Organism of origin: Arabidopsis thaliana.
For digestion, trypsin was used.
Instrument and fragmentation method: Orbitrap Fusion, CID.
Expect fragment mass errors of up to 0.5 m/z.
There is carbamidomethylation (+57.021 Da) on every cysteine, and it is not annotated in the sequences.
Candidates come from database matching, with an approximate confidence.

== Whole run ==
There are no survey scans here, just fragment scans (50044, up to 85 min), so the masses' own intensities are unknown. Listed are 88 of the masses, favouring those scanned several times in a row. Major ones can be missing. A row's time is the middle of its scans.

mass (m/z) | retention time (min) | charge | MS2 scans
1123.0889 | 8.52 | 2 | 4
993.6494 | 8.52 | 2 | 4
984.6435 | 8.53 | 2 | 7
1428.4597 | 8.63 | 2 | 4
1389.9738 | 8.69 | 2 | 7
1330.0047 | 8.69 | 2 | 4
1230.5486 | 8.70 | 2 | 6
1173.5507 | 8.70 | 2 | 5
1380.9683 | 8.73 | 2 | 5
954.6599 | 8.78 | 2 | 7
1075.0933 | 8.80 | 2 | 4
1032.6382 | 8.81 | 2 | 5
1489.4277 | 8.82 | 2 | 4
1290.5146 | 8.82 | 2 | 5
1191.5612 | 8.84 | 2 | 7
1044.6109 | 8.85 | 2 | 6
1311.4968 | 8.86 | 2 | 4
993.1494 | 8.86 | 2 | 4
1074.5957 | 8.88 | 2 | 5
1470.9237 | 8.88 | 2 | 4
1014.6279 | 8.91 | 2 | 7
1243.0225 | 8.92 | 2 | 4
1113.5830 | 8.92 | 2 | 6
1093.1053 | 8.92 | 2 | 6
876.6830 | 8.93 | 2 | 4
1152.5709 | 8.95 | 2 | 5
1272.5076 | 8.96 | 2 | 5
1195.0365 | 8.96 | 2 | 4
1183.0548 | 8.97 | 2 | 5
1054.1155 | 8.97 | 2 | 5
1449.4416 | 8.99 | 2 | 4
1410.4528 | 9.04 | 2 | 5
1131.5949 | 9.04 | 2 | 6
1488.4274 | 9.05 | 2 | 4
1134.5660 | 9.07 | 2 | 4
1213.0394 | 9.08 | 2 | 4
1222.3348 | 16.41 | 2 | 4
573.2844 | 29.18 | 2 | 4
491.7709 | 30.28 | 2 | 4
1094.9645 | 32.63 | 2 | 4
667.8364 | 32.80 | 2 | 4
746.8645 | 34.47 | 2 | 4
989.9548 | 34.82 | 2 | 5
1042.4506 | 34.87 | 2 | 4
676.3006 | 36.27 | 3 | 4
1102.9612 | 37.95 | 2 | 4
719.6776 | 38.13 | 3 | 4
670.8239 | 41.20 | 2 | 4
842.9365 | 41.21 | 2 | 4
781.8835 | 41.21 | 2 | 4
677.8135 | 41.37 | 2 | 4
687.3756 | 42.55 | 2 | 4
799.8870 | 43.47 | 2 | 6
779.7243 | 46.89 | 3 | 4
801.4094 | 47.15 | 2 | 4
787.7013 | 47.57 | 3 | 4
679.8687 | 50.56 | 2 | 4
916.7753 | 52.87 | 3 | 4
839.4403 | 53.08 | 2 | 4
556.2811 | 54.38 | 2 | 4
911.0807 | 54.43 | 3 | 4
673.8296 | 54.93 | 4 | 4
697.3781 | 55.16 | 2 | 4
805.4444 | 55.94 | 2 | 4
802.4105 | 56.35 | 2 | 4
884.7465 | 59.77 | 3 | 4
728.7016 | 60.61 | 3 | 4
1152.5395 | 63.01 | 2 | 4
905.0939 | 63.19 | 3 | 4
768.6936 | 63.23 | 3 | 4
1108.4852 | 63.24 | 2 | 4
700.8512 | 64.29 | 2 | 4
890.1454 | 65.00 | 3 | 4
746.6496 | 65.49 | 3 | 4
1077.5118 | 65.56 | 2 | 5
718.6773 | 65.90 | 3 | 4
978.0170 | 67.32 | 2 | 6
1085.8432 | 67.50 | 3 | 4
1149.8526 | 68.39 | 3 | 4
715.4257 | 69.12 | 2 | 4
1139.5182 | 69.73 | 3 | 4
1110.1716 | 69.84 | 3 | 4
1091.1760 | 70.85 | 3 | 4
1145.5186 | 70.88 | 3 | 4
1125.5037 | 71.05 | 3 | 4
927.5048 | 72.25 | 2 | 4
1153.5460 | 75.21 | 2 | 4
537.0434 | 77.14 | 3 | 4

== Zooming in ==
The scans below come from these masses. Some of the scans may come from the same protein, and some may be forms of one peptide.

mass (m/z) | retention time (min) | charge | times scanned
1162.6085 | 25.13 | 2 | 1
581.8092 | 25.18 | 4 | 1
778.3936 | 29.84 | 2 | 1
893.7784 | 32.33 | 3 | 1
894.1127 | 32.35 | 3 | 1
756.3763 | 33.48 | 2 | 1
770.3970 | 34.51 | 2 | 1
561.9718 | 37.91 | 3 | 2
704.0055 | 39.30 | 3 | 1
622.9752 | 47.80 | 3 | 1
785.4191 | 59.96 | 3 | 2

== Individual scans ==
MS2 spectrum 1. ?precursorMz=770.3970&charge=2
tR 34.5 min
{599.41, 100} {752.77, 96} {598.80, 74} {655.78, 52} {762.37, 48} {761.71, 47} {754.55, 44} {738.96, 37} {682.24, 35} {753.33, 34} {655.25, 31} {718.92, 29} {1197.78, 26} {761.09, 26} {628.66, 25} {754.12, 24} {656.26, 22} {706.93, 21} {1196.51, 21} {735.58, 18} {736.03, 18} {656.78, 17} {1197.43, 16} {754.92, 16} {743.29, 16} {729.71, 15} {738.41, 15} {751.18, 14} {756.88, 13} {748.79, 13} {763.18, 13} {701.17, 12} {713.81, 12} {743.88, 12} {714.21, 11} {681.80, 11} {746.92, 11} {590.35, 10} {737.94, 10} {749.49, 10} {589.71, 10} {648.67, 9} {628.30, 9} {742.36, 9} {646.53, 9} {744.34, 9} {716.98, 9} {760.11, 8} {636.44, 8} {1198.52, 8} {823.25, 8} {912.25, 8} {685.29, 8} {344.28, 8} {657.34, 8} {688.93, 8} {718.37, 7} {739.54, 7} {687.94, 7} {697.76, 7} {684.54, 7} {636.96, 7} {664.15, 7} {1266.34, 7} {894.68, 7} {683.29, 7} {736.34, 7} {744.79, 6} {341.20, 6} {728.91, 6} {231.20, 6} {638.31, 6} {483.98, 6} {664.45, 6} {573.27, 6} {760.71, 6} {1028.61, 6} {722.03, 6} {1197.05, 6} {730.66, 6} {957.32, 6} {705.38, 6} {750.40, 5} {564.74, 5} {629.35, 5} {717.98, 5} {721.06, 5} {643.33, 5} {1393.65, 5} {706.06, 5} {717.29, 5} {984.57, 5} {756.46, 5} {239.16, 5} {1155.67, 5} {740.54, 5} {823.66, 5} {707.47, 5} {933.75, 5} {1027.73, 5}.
Suggested sequence: MVLPDQIDDTHKK (0.99)
Protein: Protein ESSENTIAL FOR POTEXVIRUS ACCUMULATION 1 (EXA1, Q9FMM3)
Peak identities:
b(2): 231.20
b(3): 344.28
y(10)(2+): 598.80
y(5): 628.30
y(11)(2+): 655.78
y(6): 743.29
parent-H2O(2+): 761.71
parent-NH3(2+): 762.37
b(8): 912.25
y(8): 984.57
y(10): 1196.51
b(12): 1393.65

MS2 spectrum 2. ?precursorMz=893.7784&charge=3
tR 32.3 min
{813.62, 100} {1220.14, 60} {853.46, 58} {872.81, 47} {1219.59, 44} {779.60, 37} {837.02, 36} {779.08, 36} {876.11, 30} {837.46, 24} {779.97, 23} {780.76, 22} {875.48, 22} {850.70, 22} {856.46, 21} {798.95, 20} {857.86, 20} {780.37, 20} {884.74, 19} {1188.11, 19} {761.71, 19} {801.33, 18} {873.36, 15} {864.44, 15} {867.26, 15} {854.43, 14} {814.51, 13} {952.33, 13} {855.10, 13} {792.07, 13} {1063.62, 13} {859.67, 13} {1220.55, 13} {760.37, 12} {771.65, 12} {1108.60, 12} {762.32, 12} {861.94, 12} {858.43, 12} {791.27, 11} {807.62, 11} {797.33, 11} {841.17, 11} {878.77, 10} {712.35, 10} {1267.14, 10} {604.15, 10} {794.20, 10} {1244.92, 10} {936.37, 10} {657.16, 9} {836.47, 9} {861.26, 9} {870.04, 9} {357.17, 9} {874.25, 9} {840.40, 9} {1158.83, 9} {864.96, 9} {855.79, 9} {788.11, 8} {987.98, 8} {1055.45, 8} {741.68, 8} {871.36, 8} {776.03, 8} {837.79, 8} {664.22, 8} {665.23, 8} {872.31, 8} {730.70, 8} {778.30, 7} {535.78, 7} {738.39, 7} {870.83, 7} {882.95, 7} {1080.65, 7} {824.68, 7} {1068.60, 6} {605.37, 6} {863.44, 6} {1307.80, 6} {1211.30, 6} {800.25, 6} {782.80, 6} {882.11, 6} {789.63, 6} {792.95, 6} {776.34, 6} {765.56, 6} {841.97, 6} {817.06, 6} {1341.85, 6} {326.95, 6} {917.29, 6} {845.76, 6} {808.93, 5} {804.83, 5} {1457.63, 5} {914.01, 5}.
Suggested sequence: LQPSKDM(ox)SQVNQQVQVPVSHEER (0.99)
Protein: Protein ESSENTIAL FOR POTEXVIRUS ACCUMULATION 1 (EXA1, Q9FMM3)
Peak identities:
y(5): 657.16
y(6)-H2O: 738.39
y(21)(3+): 813.62
y(7): 853.46
y(7)+i: 854.43
b(15)(2+): 864.44
b(16)(2+): 914.01
y(8): 952.33
b(19)(2+): 1055.45
y(18)(2+): 1063.62
y(9): 1080.65
y(21)(2+): 1219.59
y(11): 1307.80

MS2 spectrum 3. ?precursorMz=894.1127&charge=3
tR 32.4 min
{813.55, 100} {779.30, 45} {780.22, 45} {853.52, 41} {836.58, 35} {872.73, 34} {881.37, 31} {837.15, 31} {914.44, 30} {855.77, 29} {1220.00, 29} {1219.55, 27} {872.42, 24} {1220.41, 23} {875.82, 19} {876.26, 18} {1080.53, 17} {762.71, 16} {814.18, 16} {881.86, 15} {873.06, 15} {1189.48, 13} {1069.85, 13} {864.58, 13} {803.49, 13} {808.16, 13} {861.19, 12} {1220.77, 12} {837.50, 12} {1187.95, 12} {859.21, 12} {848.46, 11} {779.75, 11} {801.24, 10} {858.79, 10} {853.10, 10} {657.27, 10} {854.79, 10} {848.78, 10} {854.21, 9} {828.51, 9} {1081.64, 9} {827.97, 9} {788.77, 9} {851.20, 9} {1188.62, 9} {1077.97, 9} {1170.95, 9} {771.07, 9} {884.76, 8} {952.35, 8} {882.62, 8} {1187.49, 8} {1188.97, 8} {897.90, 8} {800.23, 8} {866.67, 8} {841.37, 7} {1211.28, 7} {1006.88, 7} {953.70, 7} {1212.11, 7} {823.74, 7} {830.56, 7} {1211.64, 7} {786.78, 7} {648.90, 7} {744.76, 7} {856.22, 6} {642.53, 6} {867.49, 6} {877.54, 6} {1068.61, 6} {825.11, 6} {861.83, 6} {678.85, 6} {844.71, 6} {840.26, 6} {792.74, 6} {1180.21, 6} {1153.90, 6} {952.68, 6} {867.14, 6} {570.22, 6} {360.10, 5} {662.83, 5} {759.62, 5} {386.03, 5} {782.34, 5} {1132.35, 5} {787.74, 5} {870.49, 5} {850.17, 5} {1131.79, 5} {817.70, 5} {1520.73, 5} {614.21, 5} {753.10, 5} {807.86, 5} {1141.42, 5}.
Suggested sequence: LQPSKDM(ox)SQVNQQVQVPVSHEER picked at isotope +1 (0.90)
Protein: Protein ESSENTIAL FOR POTEXVIRUS ACCUMULATION 1 (EXA1, Q9FMM3)
Peak identities:
y(4): 570.22
y(5): 657.27
y(21)(3+): 813.55
y(14)(2+): 825.11
y(7): 853.52
b(15)(2+): 864.58
b(16)(2+): 914.44
y(8): 952.35
y(9): 1080.53
y(9)+i: 1081.64
y(20)(2+): 1170.95
b(21)(2+): 1188.62
y(21)(2+): 1220.00

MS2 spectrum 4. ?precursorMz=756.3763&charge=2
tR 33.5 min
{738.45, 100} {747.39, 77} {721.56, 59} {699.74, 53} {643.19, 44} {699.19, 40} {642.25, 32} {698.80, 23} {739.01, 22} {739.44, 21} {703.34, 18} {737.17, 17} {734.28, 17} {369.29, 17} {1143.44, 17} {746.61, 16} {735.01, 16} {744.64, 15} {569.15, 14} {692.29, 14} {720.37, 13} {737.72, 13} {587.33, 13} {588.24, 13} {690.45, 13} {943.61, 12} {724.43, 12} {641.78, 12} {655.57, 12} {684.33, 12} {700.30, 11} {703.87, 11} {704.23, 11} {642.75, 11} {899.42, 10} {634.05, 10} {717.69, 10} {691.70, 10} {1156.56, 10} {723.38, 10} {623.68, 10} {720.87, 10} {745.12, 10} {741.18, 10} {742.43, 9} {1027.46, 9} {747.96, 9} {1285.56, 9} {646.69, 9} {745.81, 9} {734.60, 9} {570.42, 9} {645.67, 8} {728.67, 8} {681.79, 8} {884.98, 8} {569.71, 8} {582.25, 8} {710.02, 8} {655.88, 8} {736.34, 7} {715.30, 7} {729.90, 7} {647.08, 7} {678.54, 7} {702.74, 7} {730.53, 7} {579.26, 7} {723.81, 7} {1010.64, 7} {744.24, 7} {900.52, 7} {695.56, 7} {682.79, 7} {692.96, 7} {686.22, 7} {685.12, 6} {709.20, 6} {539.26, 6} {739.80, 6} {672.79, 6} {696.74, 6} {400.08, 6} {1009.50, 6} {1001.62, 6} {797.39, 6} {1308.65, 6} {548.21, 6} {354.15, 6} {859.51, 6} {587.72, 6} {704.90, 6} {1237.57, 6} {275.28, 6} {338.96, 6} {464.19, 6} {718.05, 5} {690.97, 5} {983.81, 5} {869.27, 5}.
Suggested sequence: LLEEQSKDMYAGK (0.99)
Protein: Protein ESSENTIAL FOR POTEXVIRUS ACCUMULATION 1 (EXA1, Q9FMM3)
Peak identities:
y(3): 275.28
y(5): 569.15
y(11)(2+): 643.19
y(6): 684.33
y(12)(2+): 699.74
parent-H2O(2+): 747.39
y(8): 899.42
y(8)+i: 900.52
b(8): 943.61
y(9)-H2O: 1009.50
y(9): 1027.46
y(10): 1156.56
b(10): 1237.57
y(11): 1285.56
b(11): 1308.65

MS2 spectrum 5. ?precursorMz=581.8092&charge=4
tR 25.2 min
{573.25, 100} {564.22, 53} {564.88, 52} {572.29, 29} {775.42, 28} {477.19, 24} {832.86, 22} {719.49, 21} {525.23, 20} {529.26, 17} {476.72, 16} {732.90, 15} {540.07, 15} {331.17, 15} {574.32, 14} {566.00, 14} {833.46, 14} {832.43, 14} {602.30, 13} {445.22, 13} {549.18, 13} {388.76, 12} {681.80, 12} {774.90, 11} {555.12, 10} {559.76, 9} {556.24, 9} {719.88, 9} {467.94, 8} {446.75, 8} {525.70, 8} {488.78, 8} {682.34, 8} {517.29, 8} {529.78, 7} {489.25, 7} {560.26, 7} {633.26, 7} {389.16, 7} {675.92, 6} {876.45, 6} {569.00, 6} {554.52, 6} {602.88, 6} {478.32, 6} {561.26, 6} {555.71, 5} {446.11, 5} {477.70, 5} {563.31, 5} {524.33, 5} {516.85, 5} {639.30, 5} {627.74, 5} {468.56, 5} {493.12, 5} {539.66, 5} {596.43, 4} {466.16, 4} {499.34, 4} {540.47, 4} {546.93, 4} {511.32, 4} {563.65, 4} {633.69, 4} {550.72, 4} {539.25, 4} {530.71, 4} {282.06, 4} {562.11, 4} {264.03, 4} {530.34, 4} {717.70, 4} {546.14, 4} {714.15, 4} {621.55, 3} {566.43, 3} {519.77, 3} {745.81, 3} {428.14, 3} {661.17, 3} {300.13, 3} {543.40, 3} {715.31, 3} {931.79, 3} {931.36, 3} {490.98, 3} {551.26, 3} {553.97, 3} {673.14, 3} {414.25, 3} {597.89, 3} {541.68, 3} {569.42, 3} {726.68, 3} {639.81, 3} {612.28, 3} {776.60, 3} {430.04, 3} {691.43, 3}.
Suggested sequence: APLQETKKPQPGSADDSEIKGK (0.99)
Protein: Protein ESSENTIAL FOR POTEXVIRUS ACCUMULATION 1 (EXA1, Q9FMM3)
Peak identities:
y(6)(2+): 331.17
y(7)(2+): 388.76
y(4): 445.22
y(4)+i: 446.11
y(14)(3+): 477.19
y(10)(2+): 525.23
b(5): 539.25
y(12)(2+): 602.30
b(13)(2+) or y(19)(3+): 681.80
y(20)(3+): 719.49
b(15)(2+): 774.90
b(16)(2+): 832.86

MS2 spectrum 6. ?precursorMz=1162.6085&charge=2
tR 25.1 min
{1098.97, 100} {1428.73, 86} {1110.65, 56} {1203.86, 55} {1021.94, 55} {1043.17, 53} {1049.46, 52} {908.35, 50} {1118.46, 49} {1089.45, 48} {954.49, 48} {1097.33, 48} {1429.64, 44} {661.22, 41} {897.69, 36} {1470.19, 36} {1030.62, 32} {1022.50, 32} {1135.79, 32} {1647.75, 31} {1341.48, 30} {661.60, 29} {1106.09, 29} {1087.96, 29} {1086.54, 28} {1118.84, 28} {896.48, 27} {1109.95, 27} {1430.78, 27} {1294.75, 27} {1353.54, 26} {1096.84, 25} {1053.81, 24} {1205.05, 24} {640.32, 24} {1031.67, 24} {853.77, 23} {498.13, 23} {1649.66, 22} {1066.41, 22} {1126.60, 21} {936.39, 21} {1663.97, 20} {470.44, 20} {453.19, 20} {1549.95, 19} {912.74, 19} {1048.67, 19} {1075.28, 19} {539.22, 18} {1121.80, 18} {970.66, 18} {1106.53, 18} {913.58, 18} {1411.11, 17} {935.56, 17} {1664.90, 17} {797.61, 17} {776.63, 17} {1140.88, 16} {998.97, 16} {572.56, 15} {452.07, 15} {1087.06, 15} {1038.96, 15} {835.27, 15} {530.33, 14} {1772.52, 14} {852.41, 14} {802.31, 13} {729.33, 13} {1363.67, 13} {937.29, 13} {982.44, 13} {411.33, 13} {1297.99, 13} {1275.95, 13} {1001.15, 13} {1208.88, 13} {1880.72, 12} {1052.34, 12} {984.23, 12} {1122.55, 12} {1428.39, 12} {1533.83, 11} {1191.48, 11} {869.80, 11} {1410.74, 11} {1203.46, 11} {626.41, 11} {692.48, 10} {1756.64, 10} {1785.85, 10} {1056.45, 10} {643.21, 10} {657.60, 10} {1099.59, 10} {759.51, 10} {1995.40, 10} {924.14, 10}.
Suggested sequence: APLQETKKPQPGSADDSEIKGK (0.99)
Protein: Protein ESSENTIAL FOR POTEXVIRUS ACCUMULATION 1 (EXA1, Q9FMM3)
Peak identities:
b(5): 539.22
b(6): 640.32
y(6): 661.22
y(7): 776.63
b(8): 896.48
y(19)(2+): 1021.94
y(10): 1049.46
b(21)(2+) or y(11)-NH3: 1089.45
y(11): 1106.53
b(10): 1121.80
y(12): 1203.86
y(12)+i: 1205.05
y(14)-H2O: 1410.74
y(14): 1428.73
y(14)+i: 1429.64
b(16): 1663.97
b(16)+i: 1664.90
y(17): 1785.85

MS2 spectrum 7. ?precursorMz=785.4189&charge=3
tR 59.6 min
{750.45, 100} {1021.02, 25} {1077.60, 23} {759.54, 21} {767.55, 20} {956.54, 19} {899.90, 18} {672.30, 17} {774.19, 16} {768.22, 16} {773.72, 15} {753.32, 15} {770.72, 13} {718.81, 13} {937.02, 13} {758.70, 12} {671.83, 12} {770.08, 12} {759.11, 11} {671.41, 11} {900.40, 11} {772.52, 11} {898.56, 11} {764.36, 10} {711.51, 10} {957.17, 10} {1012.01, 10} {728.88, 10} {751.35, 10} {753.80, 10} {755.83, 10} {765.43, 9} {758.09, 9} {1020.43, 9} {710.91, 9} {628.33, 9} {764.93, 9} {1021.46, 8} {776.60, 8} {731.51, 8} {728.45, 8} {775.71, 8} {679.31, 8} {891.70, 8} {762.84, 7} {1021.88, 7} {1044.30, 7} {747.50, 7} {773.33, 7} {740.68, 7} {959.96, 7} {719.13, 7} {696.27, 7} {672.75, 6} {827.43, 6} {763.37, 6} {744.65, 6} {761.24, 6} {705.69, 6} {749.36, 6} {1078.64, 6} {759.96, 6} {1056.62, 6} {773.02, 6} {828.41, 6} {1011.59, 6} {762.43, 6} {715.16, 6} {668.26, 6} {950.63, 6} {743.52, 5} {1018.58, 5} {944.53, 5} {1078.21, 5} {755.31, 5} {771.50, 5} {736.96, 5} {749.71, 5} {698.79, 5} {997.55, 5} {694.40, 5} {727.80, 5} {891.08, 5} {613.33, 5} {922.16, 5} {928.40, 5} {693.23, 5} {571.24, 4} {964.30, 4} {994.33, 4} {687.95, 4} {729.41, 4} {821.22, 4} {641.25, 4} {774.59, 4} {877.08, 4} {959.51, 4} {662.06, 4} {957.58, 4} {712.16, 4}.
Suggested sequence: SLLEIQMEEQRVAQAEALAPK (0.99)
Protein: Protein ESSENTIAL FOR POTEXVIRUS ACCUMULATION 1 (EXA1, Q9FMM3)
Peak identities:
y(6): 628.33
b(12)(2+): 728.88
y(20)-H2O(3+): 750.45
b(13)(2+): 764.36
y(14)(2+): 770.72
y(9): 898.56
y(16)(2+): 899.90
b(8): 944.53
y(17)(2+): 956.54
y(10): 997.55
y(18)(2+) or b(18)(2+): 1021.02
y(19)(2+): 1077.60

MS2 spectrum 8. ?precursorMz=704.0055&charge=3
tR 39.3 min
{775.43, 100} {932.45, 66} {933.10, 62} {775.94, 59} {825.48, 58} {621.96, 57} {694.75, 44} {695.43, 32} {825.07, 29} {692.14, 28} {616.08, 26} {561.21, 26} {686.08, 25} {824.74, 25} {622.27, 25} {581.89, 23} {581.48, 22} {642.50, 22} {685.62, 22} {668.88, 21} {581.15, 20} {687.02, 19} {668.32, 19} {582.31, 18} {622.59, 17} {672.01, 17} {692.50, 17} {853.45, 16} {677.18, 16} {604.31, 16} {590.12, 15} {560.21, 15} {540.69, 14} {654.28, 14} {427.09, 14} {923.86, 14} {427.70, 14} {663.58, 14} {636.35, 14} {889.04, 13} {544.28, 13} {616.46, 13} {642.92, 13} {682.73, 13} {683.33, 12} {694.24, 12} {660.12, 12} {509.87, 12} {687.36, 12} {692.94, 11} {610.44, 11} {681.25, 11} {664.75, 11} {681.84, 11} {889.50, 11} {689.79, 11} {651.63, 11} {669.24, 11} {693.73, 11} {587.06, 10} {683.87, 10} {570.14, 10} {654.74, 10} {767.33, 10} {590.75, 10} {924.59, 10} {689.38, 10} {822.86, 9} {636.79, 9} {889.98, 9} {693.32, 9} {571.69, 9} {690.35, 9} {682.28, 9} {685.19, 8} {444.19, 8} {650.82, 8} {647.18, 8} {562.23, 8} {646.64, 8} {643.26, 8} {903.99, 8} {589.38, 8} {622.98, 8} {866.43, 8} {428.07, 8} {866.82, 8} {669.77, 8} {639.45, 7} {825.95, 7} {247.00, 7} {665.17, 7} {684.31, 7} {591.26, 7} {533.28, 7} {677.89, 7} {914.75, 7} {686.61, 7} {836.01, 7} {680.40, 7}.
Suggested sequence: DMSQVNQQVQVPVSHEER (0.99)
Protein: Protein ESSENTIAL FOR POTEXVIRUS ACCUMULATION 1 (EXA1, Q9FMM3)
Peak identities:
b(2): 247.00
b(4)-H2O: 444.19
a(5): 533.28
b(5): 561.21
b(5)+i: 562.23
y(4): 570.14
y(16)(3+): 621.96
b(12)(2+): 677.89
y(13)(2+): 775.43
y(14)(2+): 825.07
y(7): 853.45
y(15)(2+): 889.04
b(16)(2+): 903.99
y(16)(2+): 932.45

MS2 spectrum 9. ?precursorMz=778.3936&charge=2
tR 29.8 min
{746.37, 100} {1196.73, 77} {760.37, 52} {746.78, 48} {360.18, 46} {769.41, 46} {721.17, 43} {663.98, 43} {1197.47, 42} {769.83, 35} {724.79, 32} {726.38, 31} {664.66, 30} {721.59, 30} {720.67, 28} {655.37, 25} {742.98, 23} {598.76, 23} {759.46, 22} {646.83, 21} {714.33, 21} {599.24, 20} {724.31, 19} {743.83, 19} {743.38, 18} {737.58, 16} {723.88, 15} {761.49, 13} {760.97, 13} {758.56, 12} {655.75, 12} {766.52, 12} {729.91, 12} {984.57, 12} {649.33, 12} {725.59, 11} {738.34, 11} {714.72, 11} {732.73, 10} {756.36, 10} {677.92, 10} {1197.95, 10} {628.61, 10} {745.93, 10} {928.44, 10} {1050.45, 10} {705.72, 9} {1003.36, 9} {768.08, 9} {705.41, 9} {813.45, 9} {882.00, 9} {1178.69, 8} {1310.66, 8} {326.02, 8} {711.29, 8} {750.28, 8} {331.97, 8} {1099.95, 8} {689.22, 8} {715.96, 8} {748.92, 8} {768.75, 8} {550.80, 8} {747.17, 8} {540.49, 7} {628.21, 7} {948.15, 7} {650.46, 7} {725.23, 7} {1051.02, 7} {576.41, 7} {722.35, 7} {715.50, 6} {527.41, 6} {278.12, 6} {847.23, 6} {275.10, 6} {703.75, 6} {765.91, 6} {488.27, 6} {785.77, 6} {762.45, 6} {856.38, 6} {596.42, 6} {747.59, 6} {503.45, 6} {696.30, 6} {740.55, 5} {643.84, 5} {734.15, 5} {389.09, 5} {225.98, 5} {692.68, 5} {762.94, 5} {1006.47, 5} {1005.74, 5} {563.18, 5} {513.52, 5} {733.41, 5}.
Against scan 1, this peptide measures about 15.99 Da heavier. The peaks in common include that scan's y(5), y(6), y(8), y(10), y(10)(2+) and y(11)(2+). Moved by the same mass: scan 1's b(3) to 360.18, b(8) to 928.44.
Suggested sequence: M(ox)VLPDQIDDTHKK (0.99)
Protein: Protein ESSENTIAL FOR POTEXVIRUS ACCUMULATION 1 (EXA1, Q9FMM3)
Peak identities:
y(2): 275.10
b(3): 360.18
y(4): 513.52
y(10)(2+): 598.76
y(5): 628.21
y(11)(2+): 655.37
y(6): 743.38
parent-H2O(2+): 769.41
b(7): 813.45
y(7): 856.38
b(8): 928.44
y(8): 984.57
y(10): 1196.73

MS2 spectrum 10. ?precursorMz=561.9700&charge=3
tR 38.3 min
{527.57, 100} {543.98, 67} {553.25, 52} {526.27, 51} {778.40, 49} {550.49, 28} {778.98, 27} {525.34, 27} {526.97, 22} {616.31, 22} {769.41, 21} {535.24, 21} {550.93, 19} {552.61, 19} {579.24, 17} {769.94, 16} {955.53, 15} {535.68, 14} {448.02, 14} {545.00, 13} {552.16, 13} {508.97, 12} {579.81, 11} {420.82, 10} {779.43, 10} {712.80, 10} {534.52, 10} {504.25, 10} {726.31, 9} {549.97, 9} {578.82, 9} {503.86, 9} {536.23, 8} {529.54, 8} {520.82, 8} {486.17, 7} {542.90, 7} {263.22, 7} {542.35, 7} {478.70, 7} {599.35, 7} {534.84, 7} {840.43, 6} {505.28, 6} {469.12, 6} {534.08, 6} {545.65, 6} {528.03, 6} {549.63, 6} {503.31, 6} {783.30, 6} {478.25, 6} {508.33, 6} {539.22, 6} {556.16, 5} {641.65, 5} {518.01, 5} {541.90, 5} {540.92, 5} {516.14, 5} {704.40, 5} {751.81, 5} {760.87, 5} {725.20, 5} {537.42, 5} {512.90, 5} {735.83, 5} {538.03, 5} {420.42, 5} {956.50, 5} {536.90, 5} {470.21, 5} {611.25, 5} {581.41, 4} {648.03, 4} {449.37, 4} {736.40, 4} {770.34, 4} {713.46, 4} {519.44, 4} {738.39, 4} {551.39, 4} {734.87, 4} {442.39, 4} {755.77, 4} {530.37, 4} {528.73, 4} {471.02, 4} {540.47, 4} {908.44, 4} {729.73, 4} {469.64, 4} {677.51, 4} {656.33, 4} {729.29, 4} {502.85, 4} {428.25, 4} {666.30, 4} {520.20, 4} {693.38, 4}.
Suggested sequence: KSADTLIDNDTHLIK (0.99)
Protein: Protein ESSENTIAL FOR POTEXVIRUS ACCUMULATION 1 (EXA1, Q9FMM3)
Peak identities:
y(7)(2+): 420.82
b(5): 503.31
y(9)(2+): 535.24
b(11)-H2O(2+): 578.82
b(6): 616.31
b(13)(2+): 712.80
y(6): 726.31
b(14)(2+) or y(14)-H2O(2+): 769.41
y(14)(2+): 778.40
y(7): 840.43
y(8): 955.53
y(8)+i: 956.50

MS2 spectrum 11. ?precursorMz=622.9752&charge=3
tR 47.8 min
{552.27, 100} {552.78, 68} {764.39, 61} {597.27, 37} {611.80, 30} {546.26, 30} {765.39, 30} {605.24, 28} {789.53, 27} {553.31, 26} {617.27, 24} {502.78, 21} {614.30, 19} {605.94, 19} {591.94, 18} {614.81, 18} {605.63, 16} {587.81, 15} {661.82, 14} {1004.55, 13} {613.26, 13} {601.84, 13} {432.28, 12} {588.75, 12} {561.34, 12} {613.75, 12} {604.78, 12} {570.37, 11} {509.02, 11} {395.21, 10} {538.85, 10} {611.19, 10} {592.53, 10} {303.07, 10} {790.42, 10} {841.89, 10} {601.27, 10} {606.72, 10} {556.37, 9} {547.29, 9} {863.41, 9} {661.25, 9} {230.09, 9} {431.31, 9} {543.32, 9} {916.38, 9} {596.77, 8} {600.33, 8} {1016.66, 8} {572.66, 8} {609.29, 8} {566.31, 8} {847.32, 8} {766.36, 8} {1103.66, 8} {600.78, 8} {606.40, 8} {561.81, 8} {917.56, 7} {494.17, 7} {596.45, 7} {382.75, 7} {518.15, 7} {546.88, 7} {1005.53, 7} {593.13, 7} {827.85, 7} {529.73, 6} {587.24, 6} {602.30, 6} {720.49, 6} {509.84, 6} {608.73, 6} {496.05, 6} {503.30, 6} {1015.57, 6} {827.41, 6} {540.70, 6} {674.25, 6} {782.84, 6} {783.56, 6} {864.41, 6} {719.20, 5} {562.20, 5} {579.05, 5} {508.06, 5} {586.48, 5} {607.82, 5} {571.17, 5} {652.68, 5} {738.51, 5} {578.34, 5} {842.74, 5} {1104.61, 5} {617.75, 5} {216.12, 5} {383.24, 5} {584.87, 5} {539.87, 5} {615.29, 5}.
Suggested sequence: QQQQLYSQVFADQQR (0.99)
Protein: Protein ESSENTIAL FOR POTEXVIRUS ACCUMULATION 1 (EXA1, Q9FMM3)
Peak identities:
y(2): 303.07
y(6)(2+): 382.75
y(3): 431.31
y(7)(2+): 432.28
b(8)(2+): 502.78
b(9)-H2O(2+): 543.32
y(4): 546.26
b(9)(2+): 552.27
y(5)-NH3: 600.33
b(5)-NH3: 609.29
y(5): 617.27
b(11)(2+): 661.82
y(6): 764.39
y(6)+i: 765.39
b(6): 789.53
b(6)+i: 790.42
y(7): 863.41
y(7)+i: 864.41
b(8): 1004.55
b(8)+i: 1005.53
b(9): 1103.66
b(9)+i: 1104.61

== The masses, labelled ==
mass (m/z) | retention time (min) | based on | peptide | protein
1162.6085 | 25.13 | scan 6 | APLQETKKPQPGSADDSEIKGK | EXA1
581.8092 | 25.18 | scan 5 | APLQETKKPQPGSADDSEIKGK | EXA1
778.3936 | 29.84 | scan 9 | M(ox)VLPDQIDDTHKK | EXA1
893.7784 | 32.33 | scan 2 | LQPSKDM(ox)SQVNQQVQVPVSHEER | EXA1
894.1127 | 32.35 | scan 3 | LQPSKDM(ox)SQVNQQVQVPVSHEER picked at isotope +1 | EXA1
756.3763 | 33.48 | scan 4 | LLEEQSKDMYAGK | EXA1
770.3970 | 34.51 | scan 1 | MVLPDQIDDTHKK | EXA1
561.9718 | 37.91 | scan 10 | KSADTLIDNDTHLIK | EXA1
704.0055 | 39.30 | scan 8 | DMSQVNQQVQVPVSHEER | EXA1
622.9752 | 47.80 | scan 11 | QQQQLYSQVFADQQR | EXA1
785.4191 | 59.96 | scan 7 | SLLEIQMEEQRVAQAEALAPK | EXA1

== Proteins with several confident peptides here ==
- Scans 1, 2, 3, 4, 5, 6, 7, 8, 9, 10 and 11: 8 peptides of Protein ESSENTIAL FOR POTEXVIRUS ACCUMULATION 1 (EXA1, Q9FMM3). These scans cover residues 893-907, 929-951, 991-1003, 1064-1076, 1126-1147, 1150-1164 and 1211-1231 of its 1714 residues.